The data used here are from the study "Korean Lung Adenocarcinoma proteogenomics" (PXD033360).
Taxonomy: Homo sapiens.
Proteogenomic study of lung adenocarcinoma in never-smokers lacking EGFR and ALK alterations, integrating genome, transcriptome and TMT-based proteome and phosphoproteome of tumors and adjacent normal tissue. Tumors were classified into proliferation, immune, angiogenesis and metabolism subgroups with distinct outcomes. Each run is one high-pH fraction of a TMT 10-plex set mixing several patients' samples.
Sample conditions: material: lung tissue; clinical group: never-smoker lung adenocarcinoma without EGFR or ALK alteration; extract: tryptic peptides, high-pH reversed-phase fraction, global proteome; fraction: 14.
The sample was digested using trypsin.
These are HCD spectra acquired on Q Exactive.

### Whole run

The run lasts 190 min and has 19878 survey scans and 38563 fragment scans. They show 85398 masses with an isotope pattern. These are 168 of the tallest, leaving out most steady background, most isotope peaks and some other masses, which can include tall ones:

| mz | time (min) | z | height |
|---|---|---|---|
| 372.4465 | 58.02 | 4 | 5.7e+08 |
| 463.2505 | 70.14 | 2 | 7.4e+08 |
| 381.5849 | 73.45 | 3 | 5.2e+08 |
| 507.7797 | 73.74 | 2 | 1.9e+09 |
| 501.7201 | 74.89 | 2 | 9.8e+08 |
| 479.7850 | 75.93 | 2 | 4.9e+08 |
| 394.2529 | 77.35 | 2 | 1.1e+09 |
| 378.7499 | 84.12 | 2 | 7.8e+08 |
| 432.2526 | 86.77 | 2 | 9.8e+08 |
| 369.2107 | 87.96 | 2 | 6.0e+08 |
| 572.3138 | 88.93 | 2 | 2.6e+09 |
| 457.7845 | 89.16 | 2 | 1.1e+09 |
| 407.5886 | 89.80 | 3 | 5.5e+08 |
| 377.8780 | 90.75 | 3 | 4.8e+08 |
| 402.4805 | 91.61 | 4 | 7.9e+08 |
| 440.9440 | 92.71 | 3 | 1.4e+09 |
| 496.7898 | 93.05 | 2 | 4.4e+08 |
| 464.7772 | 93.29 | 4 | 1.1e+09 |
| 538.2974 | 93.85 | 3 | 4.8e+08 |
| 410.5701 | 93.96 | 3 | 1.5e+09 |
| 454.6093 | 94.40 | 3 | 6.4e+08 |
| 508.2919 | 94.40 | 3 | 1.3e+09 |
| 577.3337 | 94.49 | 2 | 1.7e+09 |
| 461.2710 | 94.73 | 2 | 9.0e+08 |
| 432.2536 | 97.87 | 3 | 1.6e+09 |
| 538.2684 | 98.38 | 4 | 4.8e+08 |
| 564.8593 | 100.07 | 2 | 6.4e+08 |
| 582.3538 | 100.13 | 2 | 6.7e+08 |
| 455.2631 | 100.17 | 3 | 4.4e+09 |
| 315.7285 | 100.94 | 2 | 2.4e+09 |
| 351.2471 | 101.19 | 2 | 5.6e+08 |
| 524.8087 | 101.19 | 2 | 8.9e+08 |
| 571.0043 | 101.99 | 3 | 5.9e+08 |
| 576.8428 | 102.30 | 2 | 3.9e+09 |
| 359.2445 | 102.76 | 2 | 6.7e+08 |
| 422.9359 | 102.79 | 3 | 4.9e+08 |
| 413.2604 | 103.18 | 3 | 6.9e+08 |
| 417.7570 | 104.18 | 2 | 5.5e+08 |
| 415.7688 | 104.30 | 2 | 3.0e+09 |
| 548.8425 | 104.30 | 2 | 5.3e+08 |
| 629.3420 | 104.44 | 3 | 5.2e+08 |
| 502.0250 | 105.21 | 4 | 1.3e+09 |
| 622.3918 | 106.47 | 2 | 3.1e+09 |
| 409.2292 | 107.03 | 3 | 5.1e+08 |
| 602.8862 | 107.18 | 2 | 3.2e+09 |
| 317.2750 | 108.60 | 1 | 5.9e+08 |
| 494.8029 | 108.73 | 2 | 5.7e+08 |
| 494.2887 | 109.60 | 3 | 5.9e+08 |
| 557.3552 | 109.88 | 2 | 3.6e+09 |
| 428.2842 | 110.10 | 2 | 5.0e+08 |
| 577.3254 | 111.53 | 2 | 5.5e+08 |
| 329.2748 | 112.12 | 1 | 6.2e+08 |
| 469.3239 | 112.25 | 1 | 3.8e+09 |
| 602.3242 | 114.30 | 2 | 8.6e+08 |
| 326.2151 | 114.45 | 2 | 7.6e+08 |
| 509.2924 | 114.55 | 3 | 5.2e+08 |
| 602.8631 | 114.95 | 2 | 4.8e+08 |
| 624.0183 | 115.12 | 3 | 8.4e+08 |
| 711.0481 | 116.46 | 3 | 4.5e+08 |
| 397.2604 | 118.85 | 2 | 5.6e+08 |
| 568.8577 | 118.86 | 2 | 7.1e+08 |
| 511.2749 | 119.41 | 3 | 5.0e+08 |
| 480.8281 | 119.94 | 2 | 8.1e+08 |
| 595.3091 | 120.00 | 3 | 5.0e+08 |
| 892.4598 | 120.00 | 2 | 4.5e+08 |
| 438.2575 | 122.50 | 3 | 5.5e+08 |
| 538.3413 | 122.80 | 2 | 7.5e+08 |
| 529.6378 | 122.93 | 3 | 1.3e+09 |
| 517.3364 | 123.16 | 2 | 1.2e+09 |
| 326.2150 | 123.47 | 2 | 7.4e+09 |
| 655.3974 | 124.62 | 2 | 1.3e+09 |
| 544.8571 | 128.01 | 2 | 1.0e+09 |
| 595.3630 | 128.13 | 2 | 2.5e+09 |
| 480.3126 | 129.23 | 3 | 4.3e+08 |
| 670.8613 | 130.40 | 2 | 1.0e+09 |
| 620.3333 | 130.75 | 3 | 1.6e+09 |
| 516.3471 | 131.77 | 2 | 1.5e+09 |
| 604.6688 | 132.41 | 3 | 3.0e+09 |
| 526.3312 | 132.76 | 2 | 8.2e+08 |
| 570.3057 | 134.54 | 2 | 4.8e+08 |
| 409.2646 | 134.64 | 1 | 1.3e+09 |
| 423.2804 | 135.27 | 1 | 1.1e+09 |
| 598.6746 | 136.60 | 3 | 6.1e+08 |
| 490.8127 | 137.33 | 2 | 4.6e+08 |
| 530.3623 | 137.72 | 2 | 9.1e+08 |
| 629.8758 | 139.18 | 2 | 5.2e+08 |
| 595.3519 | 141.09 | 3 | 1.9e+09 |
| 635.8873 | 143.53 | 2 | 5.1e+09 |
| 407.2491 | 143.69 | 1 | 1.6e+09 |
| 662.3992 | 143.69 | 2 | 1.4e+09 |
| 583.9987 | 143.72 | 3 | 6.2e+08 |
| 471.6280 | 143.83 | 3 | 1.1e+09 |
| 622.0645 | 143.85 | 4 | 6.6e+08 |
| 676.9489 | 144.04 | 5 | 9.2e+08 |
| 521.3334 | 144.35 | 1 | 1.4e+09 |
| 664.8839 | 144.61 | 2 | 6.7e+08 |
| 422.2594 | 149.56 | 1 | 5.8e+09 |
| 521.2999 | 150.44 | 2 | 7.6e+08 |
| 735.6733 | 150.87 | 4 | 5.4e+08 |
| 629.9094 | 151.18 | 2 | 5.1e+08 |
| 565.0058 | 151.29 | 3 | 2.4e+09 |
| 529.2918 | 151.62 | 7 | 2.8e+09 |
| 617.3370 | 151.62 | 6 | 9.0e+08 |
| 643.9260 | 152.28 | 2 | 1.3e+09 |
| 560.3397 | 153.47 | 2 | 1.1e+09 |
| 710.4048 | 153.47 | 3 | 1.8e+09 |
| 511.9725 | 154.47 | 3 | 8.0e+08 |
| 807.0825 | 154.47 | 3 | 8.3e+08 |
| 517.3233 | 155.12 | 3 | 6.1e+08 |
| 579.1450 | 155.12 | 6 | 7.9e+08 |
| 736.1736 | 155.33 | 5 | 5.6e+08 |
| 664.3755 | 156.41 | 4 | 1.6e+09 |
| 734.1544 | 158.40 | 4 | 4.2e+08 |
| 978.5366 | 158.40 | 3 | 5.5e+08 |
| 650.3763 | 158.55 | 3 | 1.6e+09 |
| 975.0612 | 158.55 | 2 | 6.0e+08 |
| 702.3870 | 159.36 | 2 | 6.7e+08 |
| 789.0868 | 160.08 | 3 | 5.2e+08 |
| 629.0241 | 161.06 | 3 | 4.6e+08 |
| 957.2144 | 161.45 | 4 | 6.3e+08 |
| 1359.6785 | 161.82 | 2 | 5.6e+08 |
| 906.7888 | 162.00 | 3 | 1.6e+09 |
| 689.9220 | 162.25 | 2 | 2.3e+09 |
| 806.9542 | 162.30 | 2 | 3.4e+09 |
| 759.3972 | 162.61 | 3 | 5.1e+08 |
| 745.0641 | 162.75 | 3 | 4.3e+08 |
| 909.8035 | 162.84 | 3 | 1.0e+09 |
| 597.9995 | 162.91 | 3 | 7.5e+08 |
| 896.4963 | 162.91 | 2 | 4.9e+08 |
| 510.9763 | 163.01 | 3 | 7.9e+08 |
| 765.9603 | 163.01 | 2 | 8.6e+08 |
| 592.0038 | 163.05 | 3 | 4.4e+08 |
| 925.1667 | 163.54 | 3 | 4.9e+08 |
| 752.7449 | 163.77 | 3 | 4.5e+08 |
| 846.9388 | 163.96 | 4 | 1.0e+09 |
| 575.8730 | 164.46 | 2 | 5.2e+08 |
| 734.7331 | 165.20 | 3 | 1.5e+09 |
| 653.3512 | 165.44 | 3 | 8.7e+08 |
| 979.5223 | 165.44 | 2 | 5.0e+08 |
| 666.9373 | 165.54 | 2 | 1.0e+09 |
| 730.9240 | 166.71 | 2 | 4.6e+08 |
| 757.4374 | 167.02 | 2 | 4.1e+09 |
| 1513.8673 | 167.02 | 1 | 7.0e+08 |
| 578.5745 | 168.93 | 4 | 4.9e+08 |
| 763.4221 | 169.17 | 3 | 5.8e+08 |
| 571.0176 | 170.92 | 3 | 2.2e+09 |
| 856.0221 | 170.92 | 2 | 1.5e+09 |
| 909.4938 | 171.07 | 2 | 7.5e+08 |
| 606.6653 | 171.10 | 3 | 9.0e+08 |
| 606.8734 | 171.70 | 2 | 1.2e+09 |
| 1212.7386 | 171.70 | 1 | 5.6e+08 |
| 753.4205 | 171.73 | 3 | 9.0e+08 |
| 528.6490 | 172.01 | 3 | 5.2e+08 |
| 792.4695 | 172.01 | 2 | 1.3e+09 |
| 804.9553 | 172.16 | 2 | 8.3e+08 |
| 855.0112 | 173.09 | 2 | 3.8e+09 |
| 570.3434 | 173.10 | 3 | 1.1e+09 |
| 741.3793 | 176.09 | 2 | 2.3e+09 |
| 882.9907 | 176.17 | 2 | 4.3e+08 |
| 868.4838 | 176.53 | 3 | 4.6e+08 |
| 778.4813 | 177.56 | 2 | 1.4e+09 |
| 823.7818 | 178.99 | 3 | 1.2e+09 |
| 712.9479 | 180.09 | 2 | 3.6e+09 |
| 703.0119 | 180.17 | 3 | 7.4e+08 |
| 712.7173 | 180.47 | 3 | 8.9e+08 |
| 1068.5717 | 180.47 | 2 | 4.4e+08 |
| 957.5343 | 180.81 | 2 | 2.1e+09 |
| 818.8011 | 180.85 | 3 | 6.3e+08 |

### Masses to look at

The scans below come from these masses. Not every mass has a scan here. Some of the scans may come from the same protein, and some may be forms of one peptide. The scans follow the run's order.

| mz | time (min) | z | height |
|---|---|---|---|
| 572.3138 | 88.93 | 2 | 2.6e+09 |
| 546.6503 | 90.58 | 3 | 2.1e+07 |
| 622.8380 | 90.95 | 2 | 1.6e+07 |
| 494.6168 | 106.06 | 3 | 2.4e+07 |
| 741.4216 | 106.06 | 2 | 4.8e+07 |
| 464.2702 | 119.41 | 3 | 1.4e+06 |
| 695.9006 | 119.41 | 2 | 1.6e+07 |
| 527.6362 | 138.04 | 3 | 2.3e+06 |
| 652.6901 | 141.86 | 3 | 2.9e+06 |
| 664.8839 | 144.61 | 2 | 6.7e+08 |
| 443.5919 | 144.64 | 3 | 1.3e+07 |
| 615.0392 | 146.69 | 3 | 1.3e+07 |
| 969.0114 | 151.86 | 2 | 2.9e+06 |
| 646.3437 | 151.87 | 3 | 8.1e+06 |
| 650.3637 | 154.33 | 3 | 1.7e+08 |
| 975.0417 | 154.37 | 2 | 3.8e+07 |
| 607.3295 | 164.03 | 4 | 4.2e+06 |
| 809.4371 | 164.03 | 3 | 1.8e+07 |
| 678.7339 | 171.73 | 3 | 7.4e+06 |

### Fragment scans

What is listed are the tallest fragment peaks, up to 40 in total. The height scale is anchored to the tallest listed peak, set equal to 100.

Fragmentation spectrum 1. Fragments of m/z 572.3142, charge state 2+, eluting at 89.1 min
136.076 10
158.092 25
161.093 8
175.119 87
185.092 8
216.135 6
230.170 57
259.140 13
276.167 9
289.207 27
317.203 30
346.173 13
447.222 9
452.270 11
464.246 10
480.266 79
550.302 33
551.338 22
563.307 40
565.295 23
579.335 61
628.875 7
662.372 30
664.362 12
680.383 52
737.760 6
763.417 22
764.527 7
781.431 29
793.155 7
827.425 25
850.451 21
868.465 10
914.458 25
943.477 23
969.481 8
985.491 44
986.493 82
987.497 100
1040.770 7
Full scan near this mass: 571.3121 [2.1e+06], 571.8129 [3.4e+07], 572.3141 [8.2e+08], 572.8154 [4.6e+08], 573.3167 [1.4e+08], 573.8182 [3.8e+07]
Top candidate: (+229.16)-SYVTTSTR (confident, 99%)
Protein: Vimentin (VIM, P08670)
Annotation:
136.076: Y immonium
158.092: y1-NH3+
175.119: y1+
230.170: tag ion
259.140: y2-NH3+
276.167: y2+
289.207: a1+
317.203: b1+
346.173: y3-NH3+
447.222: y4-NH3+
452.270: a2+
464.246: y4+
480.266: b2+
551.338: a3+
563.307: prec-H2O++
565.295: y5+
579.335: b3+
662.372: b4-H2O+
664.362: y6+
680.383: b4+
763.417: b5-H2O+
781.431: b5+
827.425: y7+
850.451: b6-H2O+
868.465: b6+

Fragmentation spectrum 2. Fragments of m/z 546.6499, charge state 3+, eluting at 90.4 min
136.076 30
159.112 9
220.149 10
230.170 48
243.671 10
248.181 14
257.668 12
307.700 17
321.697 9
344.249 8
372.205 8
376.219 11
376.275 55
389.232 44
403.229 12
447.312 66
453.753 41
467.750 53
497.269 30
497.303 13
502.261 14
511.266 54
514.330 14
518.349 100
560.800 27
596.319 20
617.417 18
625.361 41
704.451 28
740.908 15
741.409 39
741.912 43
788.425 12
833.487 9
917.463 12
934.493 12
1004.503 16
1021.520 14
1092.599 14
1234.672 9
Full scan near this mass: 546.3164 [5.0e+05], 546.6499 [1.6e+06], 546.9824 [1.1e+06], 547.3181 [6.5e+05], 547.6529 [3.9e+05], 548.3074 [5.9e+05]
Top candidate: (+229.16)-RQQYESVAAK(+229.16) (confident, 99%)
Protein: Vimentin (VIM, P08670)
Annotation:
136.076: Y immonium
230.170: tag ion
257.668: b2++
321.697: b3++
376.275: y1+
403.229: b4++
447.312: y2+
467.750: b5++
497.303: b2-NH3+
502.261: b6-H2O++
511.266: b6++
514.330: b2+
518.349: y3+
560.800: b7++
596.319: b8++
617.417: y4+
625.361: b3-NH3+
704.451: y5+
788.425: b4-NH3+
833.487: y6+
917.463: b5-NH3+
934.493: b5+
1004.503: b6-NH3+
1021.520: b6+
1234.672: y9-H2O+

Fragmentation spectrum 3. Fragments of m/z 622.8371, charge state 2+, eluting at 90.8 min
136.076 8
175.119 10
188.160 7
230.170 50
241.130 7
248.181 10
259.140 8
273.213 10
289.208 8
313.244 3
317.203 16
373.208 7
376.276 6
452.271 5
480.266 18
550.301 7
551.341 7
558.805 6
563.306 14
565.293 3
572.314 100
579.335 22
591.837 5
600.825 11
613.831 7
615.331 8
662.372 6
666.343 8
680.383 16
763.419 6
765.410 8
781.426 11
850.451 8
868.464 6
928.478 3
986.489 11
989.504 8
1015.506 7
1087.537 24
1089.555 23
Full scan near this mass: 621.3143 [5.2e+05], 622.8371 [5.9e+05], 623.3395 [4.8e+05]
Against scan 1, this peptide measures about 101.05 Da heavier. Recurring here: scan 1's b1+, b2+, b3+, b4+, b5+ and b6+. Shifted by that mass: that scan's y4+ to 565.293 (y5+ here), y5+ to 666.343 (y6+ here), y6+ to 765.410 (y7+ here), y7+ to 928.478 (y8+ here).
Top candidate: (+229.16)-SYVTTSTRT (confident, 99%)
Protein: Vimentin (VIM, P08670)
Annotation:
136.076: Y immonium
230.170: tag ion
259.140: y2-NH3+
289.208: a1+
317.203: b1+
452.271: a2+
480.266: b2+
551.341: a3+
563.306: b8++
565.293: y5+
579.335: b3+
613.831: prec-H2O++
662.372: b4-H2O+
666.343: y6+
680.383: b4+
763.419: b5-H2O+
765.410: y7+
781.426: b5+
850.451: b6-H2O+
868.464: b6+
928.478: y8+

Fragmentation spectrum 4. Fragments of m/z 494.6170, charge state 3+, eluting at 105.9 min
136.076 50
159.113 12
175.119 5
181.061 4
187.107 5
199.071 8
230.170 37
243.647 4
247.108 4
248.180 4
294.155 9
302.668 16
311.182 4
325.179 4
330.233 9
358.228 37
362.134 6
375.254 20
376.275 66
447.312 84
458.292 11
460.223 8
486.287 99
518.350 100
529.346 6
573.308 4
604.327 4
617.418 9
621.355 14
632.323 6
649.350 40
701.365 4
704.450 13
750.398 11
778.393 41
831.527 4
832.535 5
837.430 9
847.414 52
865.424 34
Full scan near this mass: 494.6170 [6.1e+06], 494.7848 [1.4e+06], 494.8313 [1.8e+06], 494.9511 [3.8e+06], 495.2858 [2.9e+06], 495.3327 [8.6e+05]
Relative to scan 2, this peptide measures about 156.10 Da lighter. The peaks in common include that scan's y1+, y2+, y3+, y4+ and y5+. Moved by the same mass: scan 2's b2+ to 358.228 (b1+ here), b5+ to 778.393 (b4+ here), b6+ to 865.424 (b5+ here).
Top candidate: (+229.16)-QQYESVAAK(+229.16) (confident, 99%)
Protein: Vimentin (VIM, P08670)
Annotation:
136.076: Y immonium
159.113: int SV-CO
187.107: int SV
230.170: tag ion
330.233: a1+
358.228: b1+
376.275: y1+
447.312: y2+
458.292: a2+
486.287: b2+
518.350: y3+
617.418: y4+
621.355: a3+
632.323: b3-NH3+
649.350: b3+
704.450: y5+
750.398: a4+
778.393: b4+
837.430: a5+
847.414: b5-H2O+
865.424: b5+

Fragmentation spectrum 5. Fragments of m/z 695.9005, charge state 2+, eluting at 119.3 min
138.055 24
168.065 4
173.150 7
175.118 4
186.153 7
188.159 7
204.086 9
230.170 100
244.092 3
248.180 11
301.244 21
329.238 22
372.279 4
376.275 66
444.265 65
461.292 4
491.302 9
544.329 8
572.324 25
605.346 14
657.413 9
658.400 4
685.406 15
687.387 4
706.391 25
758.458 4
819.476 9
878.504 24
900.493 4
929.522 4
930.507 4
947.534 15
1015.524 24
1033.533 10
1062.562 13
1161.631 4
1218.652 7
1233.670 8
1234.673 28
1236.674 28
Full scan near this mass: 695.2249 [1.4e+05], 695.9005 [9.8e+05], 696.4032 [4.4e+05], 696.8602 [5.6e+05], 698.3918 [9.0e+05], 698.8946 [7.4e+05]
Top candidate: (+229.16)-VDQLTNDK(+229.16) (confident, 99%)
Protein: Vimentin (VIM, P08670)
Annotation:
230.170: tag ion
244.092: int DQ
301.244: a1+
329.238: b1+
376.275: y1+
444.265: b2+
491.302: y2+
544.329: a3+
572.324: b3+
605.346: y3+
657.413: a4+
685.406: b4+
687.387: prec-NH3++
706.391: y4+
819.476: y5+
900.493: b6+
929.522: y6-H2O+
930.507: y6-NH3+
947.534: y6+
1015.524: b7+
1062.562: y7+

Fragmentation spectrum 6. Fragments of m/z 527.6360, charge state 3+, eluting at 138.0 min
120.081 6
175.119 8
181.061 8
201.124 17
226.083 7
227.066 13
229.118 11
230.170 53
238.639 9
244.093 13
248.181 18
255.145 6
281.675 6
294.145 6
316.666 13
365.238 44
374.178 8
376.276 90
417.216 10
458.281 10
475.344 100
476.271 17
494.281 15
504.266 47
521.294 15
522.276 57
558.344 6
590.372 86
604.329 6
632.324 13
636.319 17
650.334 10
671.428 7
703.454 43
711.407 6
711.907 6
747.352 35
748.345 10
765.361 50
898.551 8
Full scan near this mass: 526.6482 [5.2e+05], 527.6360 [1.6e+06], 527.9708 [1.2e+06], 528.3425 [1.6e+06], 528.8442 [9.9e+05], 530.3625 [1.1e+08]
Top candidate: (+229.16)-EYQDLLN(+0.98)VK(+229.16) (confident, 99%)
Protein: Vimentin (VIM, P08670) (or a close relative)
Annotation:
201.124: int DL-CO
229.118: int DL
230.170: tag ion
244.093: int QD
376.276: y1+
475.344: y2+
494.281: a2+
504.266: b2-H2O+
522.276: b2+
590.372: y3+
632.324: b3-H2O+
650.334: b3+
703.454: y4+
747.352: b4-H2O+
765.361: b4+

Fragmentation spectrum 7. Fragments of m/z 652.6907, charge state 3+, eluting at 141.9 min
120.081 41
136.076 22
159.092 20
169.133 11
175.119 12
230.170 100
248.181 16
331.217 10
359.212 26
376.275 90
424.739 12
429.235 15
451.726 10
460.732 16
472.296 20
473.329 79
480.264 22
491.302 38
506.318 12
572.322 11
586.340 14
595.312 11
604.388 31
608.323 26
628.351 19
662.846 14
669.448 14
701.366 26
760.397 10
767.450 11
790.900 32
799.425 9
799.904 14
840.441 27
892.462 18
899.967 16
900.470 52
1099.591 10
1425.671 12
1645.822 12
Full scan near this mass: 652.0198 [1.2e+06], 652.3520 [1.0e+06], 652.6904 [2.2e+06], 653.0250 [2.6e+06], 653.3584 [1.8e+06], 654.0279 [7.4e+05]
Top candidate: (+229.16)-ELNDRFANYIDK(+229.16) (confident, 99%)
Protein: Vimentin (VIM, P08670)
Annotation:
120.081: F immonium
136.076: Y immonium
230.170: tag ion
331.217: a1+
359.212: b1+
376.275: y1+
429.235: b5++
472.296: b2+
491.302: y2+
586.340: b3+
595.312: b8++
604.388: y3+
628.351: y8++
701.366: b4+
767.450: y4+
790.900: b11++
799.425: y11++
840.441: b5-NH3+
1099.591: y7+

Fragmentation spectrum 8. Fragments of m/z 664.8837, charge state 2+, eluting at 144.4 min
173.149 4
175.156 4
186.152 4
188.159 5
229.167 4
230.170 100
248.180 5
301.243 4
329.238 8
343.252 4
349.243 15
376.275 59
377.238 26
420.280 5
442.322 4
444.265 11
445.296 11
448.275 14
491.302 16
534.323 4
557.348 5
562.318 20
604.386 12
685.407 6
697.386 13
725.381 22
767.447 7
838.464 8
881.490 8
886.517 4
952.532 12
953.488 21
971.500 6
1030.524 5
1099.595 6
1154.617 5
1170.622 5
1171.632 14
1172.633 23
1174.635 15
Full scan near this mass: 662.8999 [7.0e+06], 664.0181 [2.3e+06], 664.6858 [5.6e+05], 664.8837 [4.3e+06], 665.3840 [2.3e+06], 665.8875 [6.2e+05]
Compared with scan 7, this peptide measures about 627.30 Da lighter. Shared peaks include scan 7's y1+, y2+, y3+ and y4+.
Top candidate: (+229.16)-FANYIDK(+229.16) (confident, 99%)
Protein: Vimentin (VIM, P08670)
Annotation:
230.170: tag ion
349.243: a1+
376.275: y1+
377.238: b1+
420.280: a2+
448.275: b2+
491.302: y2+
534.323: a3+
562.318: b3+
604.386: y3+
697.386: a4+
725.381: b4+
767.447: y4+
838.464: b5+
881.490: y5+
952.532: y6+
953.488: b6+

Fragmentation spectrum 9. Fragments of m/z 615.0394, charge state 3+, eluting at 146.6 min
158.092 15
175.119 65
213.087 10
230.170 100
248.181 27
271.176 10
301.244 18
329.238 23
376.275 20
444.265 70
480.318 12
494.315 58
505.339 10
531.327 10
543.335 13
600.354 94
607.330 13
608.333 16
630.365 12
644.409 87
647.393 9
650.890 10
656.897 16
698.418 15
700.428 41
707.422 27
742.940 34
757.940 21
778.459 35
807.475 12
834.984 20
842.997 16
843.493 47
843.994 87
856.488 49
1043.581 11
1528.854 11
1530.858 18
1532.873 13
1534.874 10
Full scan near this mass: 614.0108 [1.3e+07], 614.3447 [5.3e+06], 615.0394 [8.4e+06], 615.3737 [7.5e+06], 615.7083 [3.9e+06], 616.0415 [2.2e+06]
Top candidate: (+229.16)-VDVSK(+229.16)PDLTAALR (confident, 99%)
Protein: Vimentin (VIM, P08670)
Annotation:
158.092: y1-NH3+
175.119: y1+
213.087: int PD
230.170: tag ion
271.176: y2-NH3+
301.244: a1+
329.238: b1+
444.265: b2+
494.315: b5++
531.327: y5+
543.335: b3+
600.354: b7++
630.365: b4+
644.409: y6+
650.890: y10++
656.897: b8++
698.418: b9-H2O++
700.428: y11++
707.422: b9++
742.940: b10++
757.940: y12++
778.459: b11++
856.488: y8+

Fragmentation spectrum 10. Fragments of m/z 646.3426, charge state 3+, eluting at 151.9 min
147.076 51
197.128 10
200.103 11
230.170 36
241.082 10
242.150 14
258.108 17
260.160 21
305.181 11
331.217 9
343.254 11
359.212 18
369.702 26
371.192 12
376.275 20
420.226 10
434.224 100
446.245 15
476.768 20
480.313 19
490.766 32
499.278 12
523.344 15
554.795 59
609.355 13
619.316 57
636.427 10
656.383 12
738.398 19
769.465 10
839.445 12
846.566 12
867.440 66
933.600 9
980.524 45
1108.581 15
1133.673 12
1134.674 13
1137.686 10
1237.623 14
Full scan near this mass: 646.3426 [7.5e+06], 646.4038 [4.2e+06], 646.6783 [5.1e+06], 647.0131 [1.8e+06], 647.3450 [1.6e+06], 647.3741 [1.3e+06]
Top candidate: (+229.16)-LHEEEIQELQAQIQ (confident, 99%)
Protein: Vimentin (VIM, P08670)
Annotation:
147.076: y1+
200.103: int QA
230.170: tag ion
242.150: y2-H2O+
258.108: int QE
260.160: y2+
305.181: b3++
343.254: b1+
369.702: b4++
371.192: y3-NH3+
434.224: b5++
480.313: b2+
490.766: b6++
554.795: b7++
609.355: b3+
619.316: b8++
738.398: b4+
839.445: a5+
867.440: b5+
980.524: b6+
1108.581: b7+
1237.623: b8+

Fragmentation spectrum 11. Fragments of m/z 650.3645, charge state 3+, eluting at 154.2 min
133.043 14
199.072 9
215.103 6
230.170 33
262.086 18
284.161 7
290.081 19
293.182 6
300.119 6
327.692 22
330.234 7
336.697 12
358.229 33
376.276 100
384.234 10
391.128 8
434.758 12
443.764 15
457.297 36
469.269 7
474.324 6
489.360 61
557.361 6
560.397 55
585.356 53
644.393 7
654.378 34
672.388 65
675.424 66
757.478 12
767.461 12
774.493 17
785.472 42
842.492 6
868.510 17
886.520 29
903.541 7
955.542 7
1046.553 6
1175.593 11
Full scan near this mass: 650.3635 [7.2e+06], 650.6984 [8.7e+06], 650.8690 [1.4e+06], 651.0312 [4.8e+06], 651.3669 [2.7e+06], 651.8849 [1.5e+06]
Top candidate: (+229.16)-QVQSLTC(+57.02)EVDALK(+229.16) (confident, 99%)
Protein: Vimentin (VIM, P08670)
Annotation:
133.043: C(cam) immonium
215.103: int VD
230.170: tag ion
262.086: int TC(+57.02)
290.081: int C(+57.02)E
330.234: a1+
358.229: b1+
376.276: y1+
391.128: int TC(+57.02)E
457.297: b2+
489.360: y2+
557.361: a3+
560.397: y3+
585.356: b3+
644.393: a4+
654.378: b4-H2O+
672.388: b4+
675.424: y4+
757.478: a5+
767.461: b5-H2O+
774.493: y5+
785.472: b5+
868.510: b6-H2O+
886.520: b6+
903.541: y6+
1046.553: b7+
1175.593: b8+

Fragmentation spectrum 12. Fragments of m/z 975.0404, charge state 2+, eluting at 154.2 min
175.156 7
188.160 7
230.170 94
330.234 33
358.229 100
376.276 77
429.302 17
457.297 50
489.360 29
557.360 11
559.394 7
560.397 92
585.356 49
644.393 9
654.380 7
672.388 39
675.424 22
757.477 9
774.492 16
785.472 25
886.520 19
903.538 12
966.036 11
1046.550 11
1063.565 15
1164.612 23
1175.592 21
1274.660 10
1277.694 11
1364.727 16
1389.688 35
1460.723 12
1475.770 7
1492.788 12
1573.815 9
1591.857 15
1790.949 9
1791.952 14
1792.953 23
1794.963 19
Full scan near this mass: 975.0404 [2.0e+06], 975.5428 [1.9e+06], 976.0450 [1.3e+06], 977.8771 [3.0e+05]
The same neutral mass as scan 11, in a different charge state and at about the same time. The peaks in common include that scan's b7+, b8+, y1+, y2+, y3+, y4+, y5+ and y6+.
Top candidate: (+229.16)-QVQSLTC(+57.02)EVDALK(+229.16) (confident, 99%)
Protein: Vimentin (VIM, P08670)
Annotation:
230.170: tag ion
330.234: a1+
358.229: b1+
376.276: y1+
429.302: a2+
457.297: b2+
489.360: y2+
557.360: a3+
560.397: y3+
585.356: b3+
644.393: a4+
654.380: b4-H2O+
672.388: b4+
675.424: y4+
757.477: a5+
774.492: y5+
785.472: b5+
886.520: b6+
903.538: y6+
966.036: prec-H2O++
1046.550: b7+
1063.565: y7+
1164.612: y8+
1175.592: b8+
1274.660: b9+
1277.694: y9+
1364.727: y10+
1389.688: b10+
1460.723: b11+
1475.770: y11-NH3+
1492.788: y11+
1573.815: b12+
1591.857: y12+

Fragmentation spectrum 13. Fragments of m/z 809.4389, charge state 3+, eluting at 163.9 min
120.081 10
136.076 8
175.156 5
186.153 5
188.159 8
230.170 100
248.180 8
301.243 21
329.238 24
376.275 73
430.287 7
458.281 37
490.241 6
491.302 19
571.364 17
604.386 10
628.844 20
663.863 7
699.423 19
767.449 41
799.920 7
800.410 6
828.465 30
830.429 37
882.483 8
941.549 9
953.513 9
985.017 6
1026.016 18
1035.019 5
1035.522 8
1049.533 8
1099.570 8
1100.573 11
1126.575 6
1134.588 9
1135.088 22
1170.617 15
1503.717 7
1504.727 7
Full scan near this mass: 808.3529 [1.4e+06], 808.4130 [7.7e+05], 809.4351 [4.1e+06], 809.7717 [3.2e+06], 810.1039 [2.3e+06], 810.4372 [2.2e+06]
Against scan 7, this peptide measures about 470.24 Da heavier. The peaks in common include that scan's y1+, y2+, y3+ and y4+. Shifted by that mass, divided by the ion's charge: that scan's b8++ to 830.429 (b12++ here), b11++ to 1026.016 (b15++ here).
Top candidate: (+229.16)-VELQELNDRFAN(+0.98)YIDK(+229.16) (confident, 99%)
Protein: Vimentin (VIM, P08670)
Annotation:
120.081: F immonium
136.076: Y immonium
230.170: tag ion
301.243: a1+
329.238: b1+
376.275: y1+
430.287: a2+
458.281: b2+
490.241: int DRFA
491.302: y2+
571.364: b3+
604.386: y3+
628.844: y8++
663.863: b9++
699.423: b4+
767.449: y4+
799.920: y11++
828.465: b5+
830.429: b12++
882.483: y5+
941.549: b6+
953.513: y6+
985.017: y14++
1026.016: b15++
1049.533: y15++
1100.573: y7+
1170.617: b8+

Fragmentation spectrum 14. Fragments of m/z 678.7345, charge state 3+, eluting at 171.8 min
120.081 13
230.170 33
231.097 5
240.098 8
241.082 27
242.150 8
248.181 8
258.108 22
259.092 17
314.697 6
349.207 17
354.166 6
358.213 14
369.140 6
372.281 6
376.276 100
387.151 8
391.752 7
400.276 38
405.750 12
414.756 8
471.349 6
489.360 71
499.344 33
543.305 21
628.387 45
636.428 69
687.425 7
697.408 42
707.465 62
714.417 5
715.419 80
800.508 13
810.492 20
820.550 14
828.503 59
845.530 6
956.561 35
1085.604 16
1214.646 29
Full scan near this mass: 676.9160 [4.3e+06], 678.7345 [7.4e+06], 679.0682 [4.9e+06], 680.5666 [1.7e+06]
Top candidate: (+229.16)-K(+42.01)VESLQEEIAFLK(+229.16) (fairly confident, 90%)
Protein: Vimentin (VIM, P08670)
Annotation:
120.081: F immonium
230.170: tag ion
231.097: int EE-CO
240.098: int QE-H2O
241.082: int EE-H2O
242.150: int LQ
258.108: int QE
259.092: int EE
314.697: b3++
349.207: b4-H2O++
358.213: b4++
369.140: int QEE-H2O
372.281: a1+
376.276: y1+
387.151: int QEE
400.276: b1+
405.750: b5-H2O++
414.756: b5++
471.349: a2+
489.360: y2+
499.344: b2+
543.305: b7++
628.387: b3+
636.428: y3+
687.425: a4+
697.408: b4-H2O+
707.465: y4+
715.419: b4+
800.508: a5+
810.492: b5-H2O+
820.550: y5+
828.503: b5+
956.561: b6+
1085.604: b7+
1214.646: b8+

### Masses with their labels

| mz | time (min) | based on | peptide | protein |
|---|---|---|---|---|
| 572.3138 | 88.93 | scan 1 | (+229.16)-SYVTTSTR | VIM |
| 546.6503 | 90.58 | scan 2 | (+229.16)-RQQYESVAAK(+229.16) | VIM |
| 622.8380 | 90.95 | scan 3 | (+229.16)-SYVTTSTRT | VIM |
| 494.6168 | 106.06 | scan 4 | (+229.16)-QQYESVAAK(+229.16) | VIM |
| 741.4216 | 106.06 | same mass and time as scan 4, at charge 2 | (+229.16)-QQYESVAAK(+229.16) | VIM |
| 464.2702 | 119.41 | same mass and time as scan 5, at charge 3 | (+229.16)-VDQLTNDK(+229.16) | VIM |
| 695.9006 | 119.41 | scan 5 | (+229.16)-VDQLTNDK(+229.16) | VIM |
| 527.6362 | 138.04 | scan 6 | (+229.16)-EYQDLLN(+0.98)VK(+229.16) | VIM (or a close relative) |
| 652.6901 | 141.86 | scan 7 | (+229.16)-ELNDRFANYIDK(+229.16) | VIM |
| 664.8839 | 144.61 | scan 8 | (+229.16)-FANYIDK(+229.16) | VIM |
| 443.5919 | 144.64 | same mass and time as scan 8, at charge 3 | (+229.16)-FANYIDK(+229.16) | VIM |
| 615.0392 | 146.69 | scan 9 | (+229.16)-VDVSK(+229.16)PDLTAALR | VIM |
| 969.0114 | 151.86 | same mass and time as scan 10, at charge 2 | (+229.16)-LHEEEIQELQAQIQ | VIM |
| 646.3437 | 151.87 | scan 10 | (+229.16)-LHEEEIQELQAQIQ | VIM |
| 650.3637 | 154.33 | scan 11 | (+229.16)-QVQSLTC(+57.02)EVDALK(+229.16) | VIM |
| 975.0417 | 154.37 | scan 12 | (+229.16)-QVQSLTC(+57.02)EVDALK(+229.16) | VIM |
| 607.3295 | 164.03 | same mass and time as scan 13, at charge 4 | (+229.16)-VELQELNDRFAN(+0.98)YIDK(+229.16) | VIM |
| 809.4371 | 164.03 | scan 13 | (+229.16)-VELQELNDRFAN(+0.98)YIDK(+229.16) | VIM |
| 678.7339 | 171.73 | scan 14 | (+229.16)-K(+42.01)VESLQEEIAFLK(+229.16) | VIM |

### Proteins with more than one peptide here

- Scans 1, 2, 3, 4, 5, 6, 7, 8, 9, 10, 11, 12, 13 and 14: 13 peptides of Vimentin (VIM, P08670). These scans cover residues 29-37, 105-120, 161-168, 223-235, 237-250, 258-270, 273-282, 322-334 and 382-390 of its 466 residues. 1 of the peptides could also come from a close relative.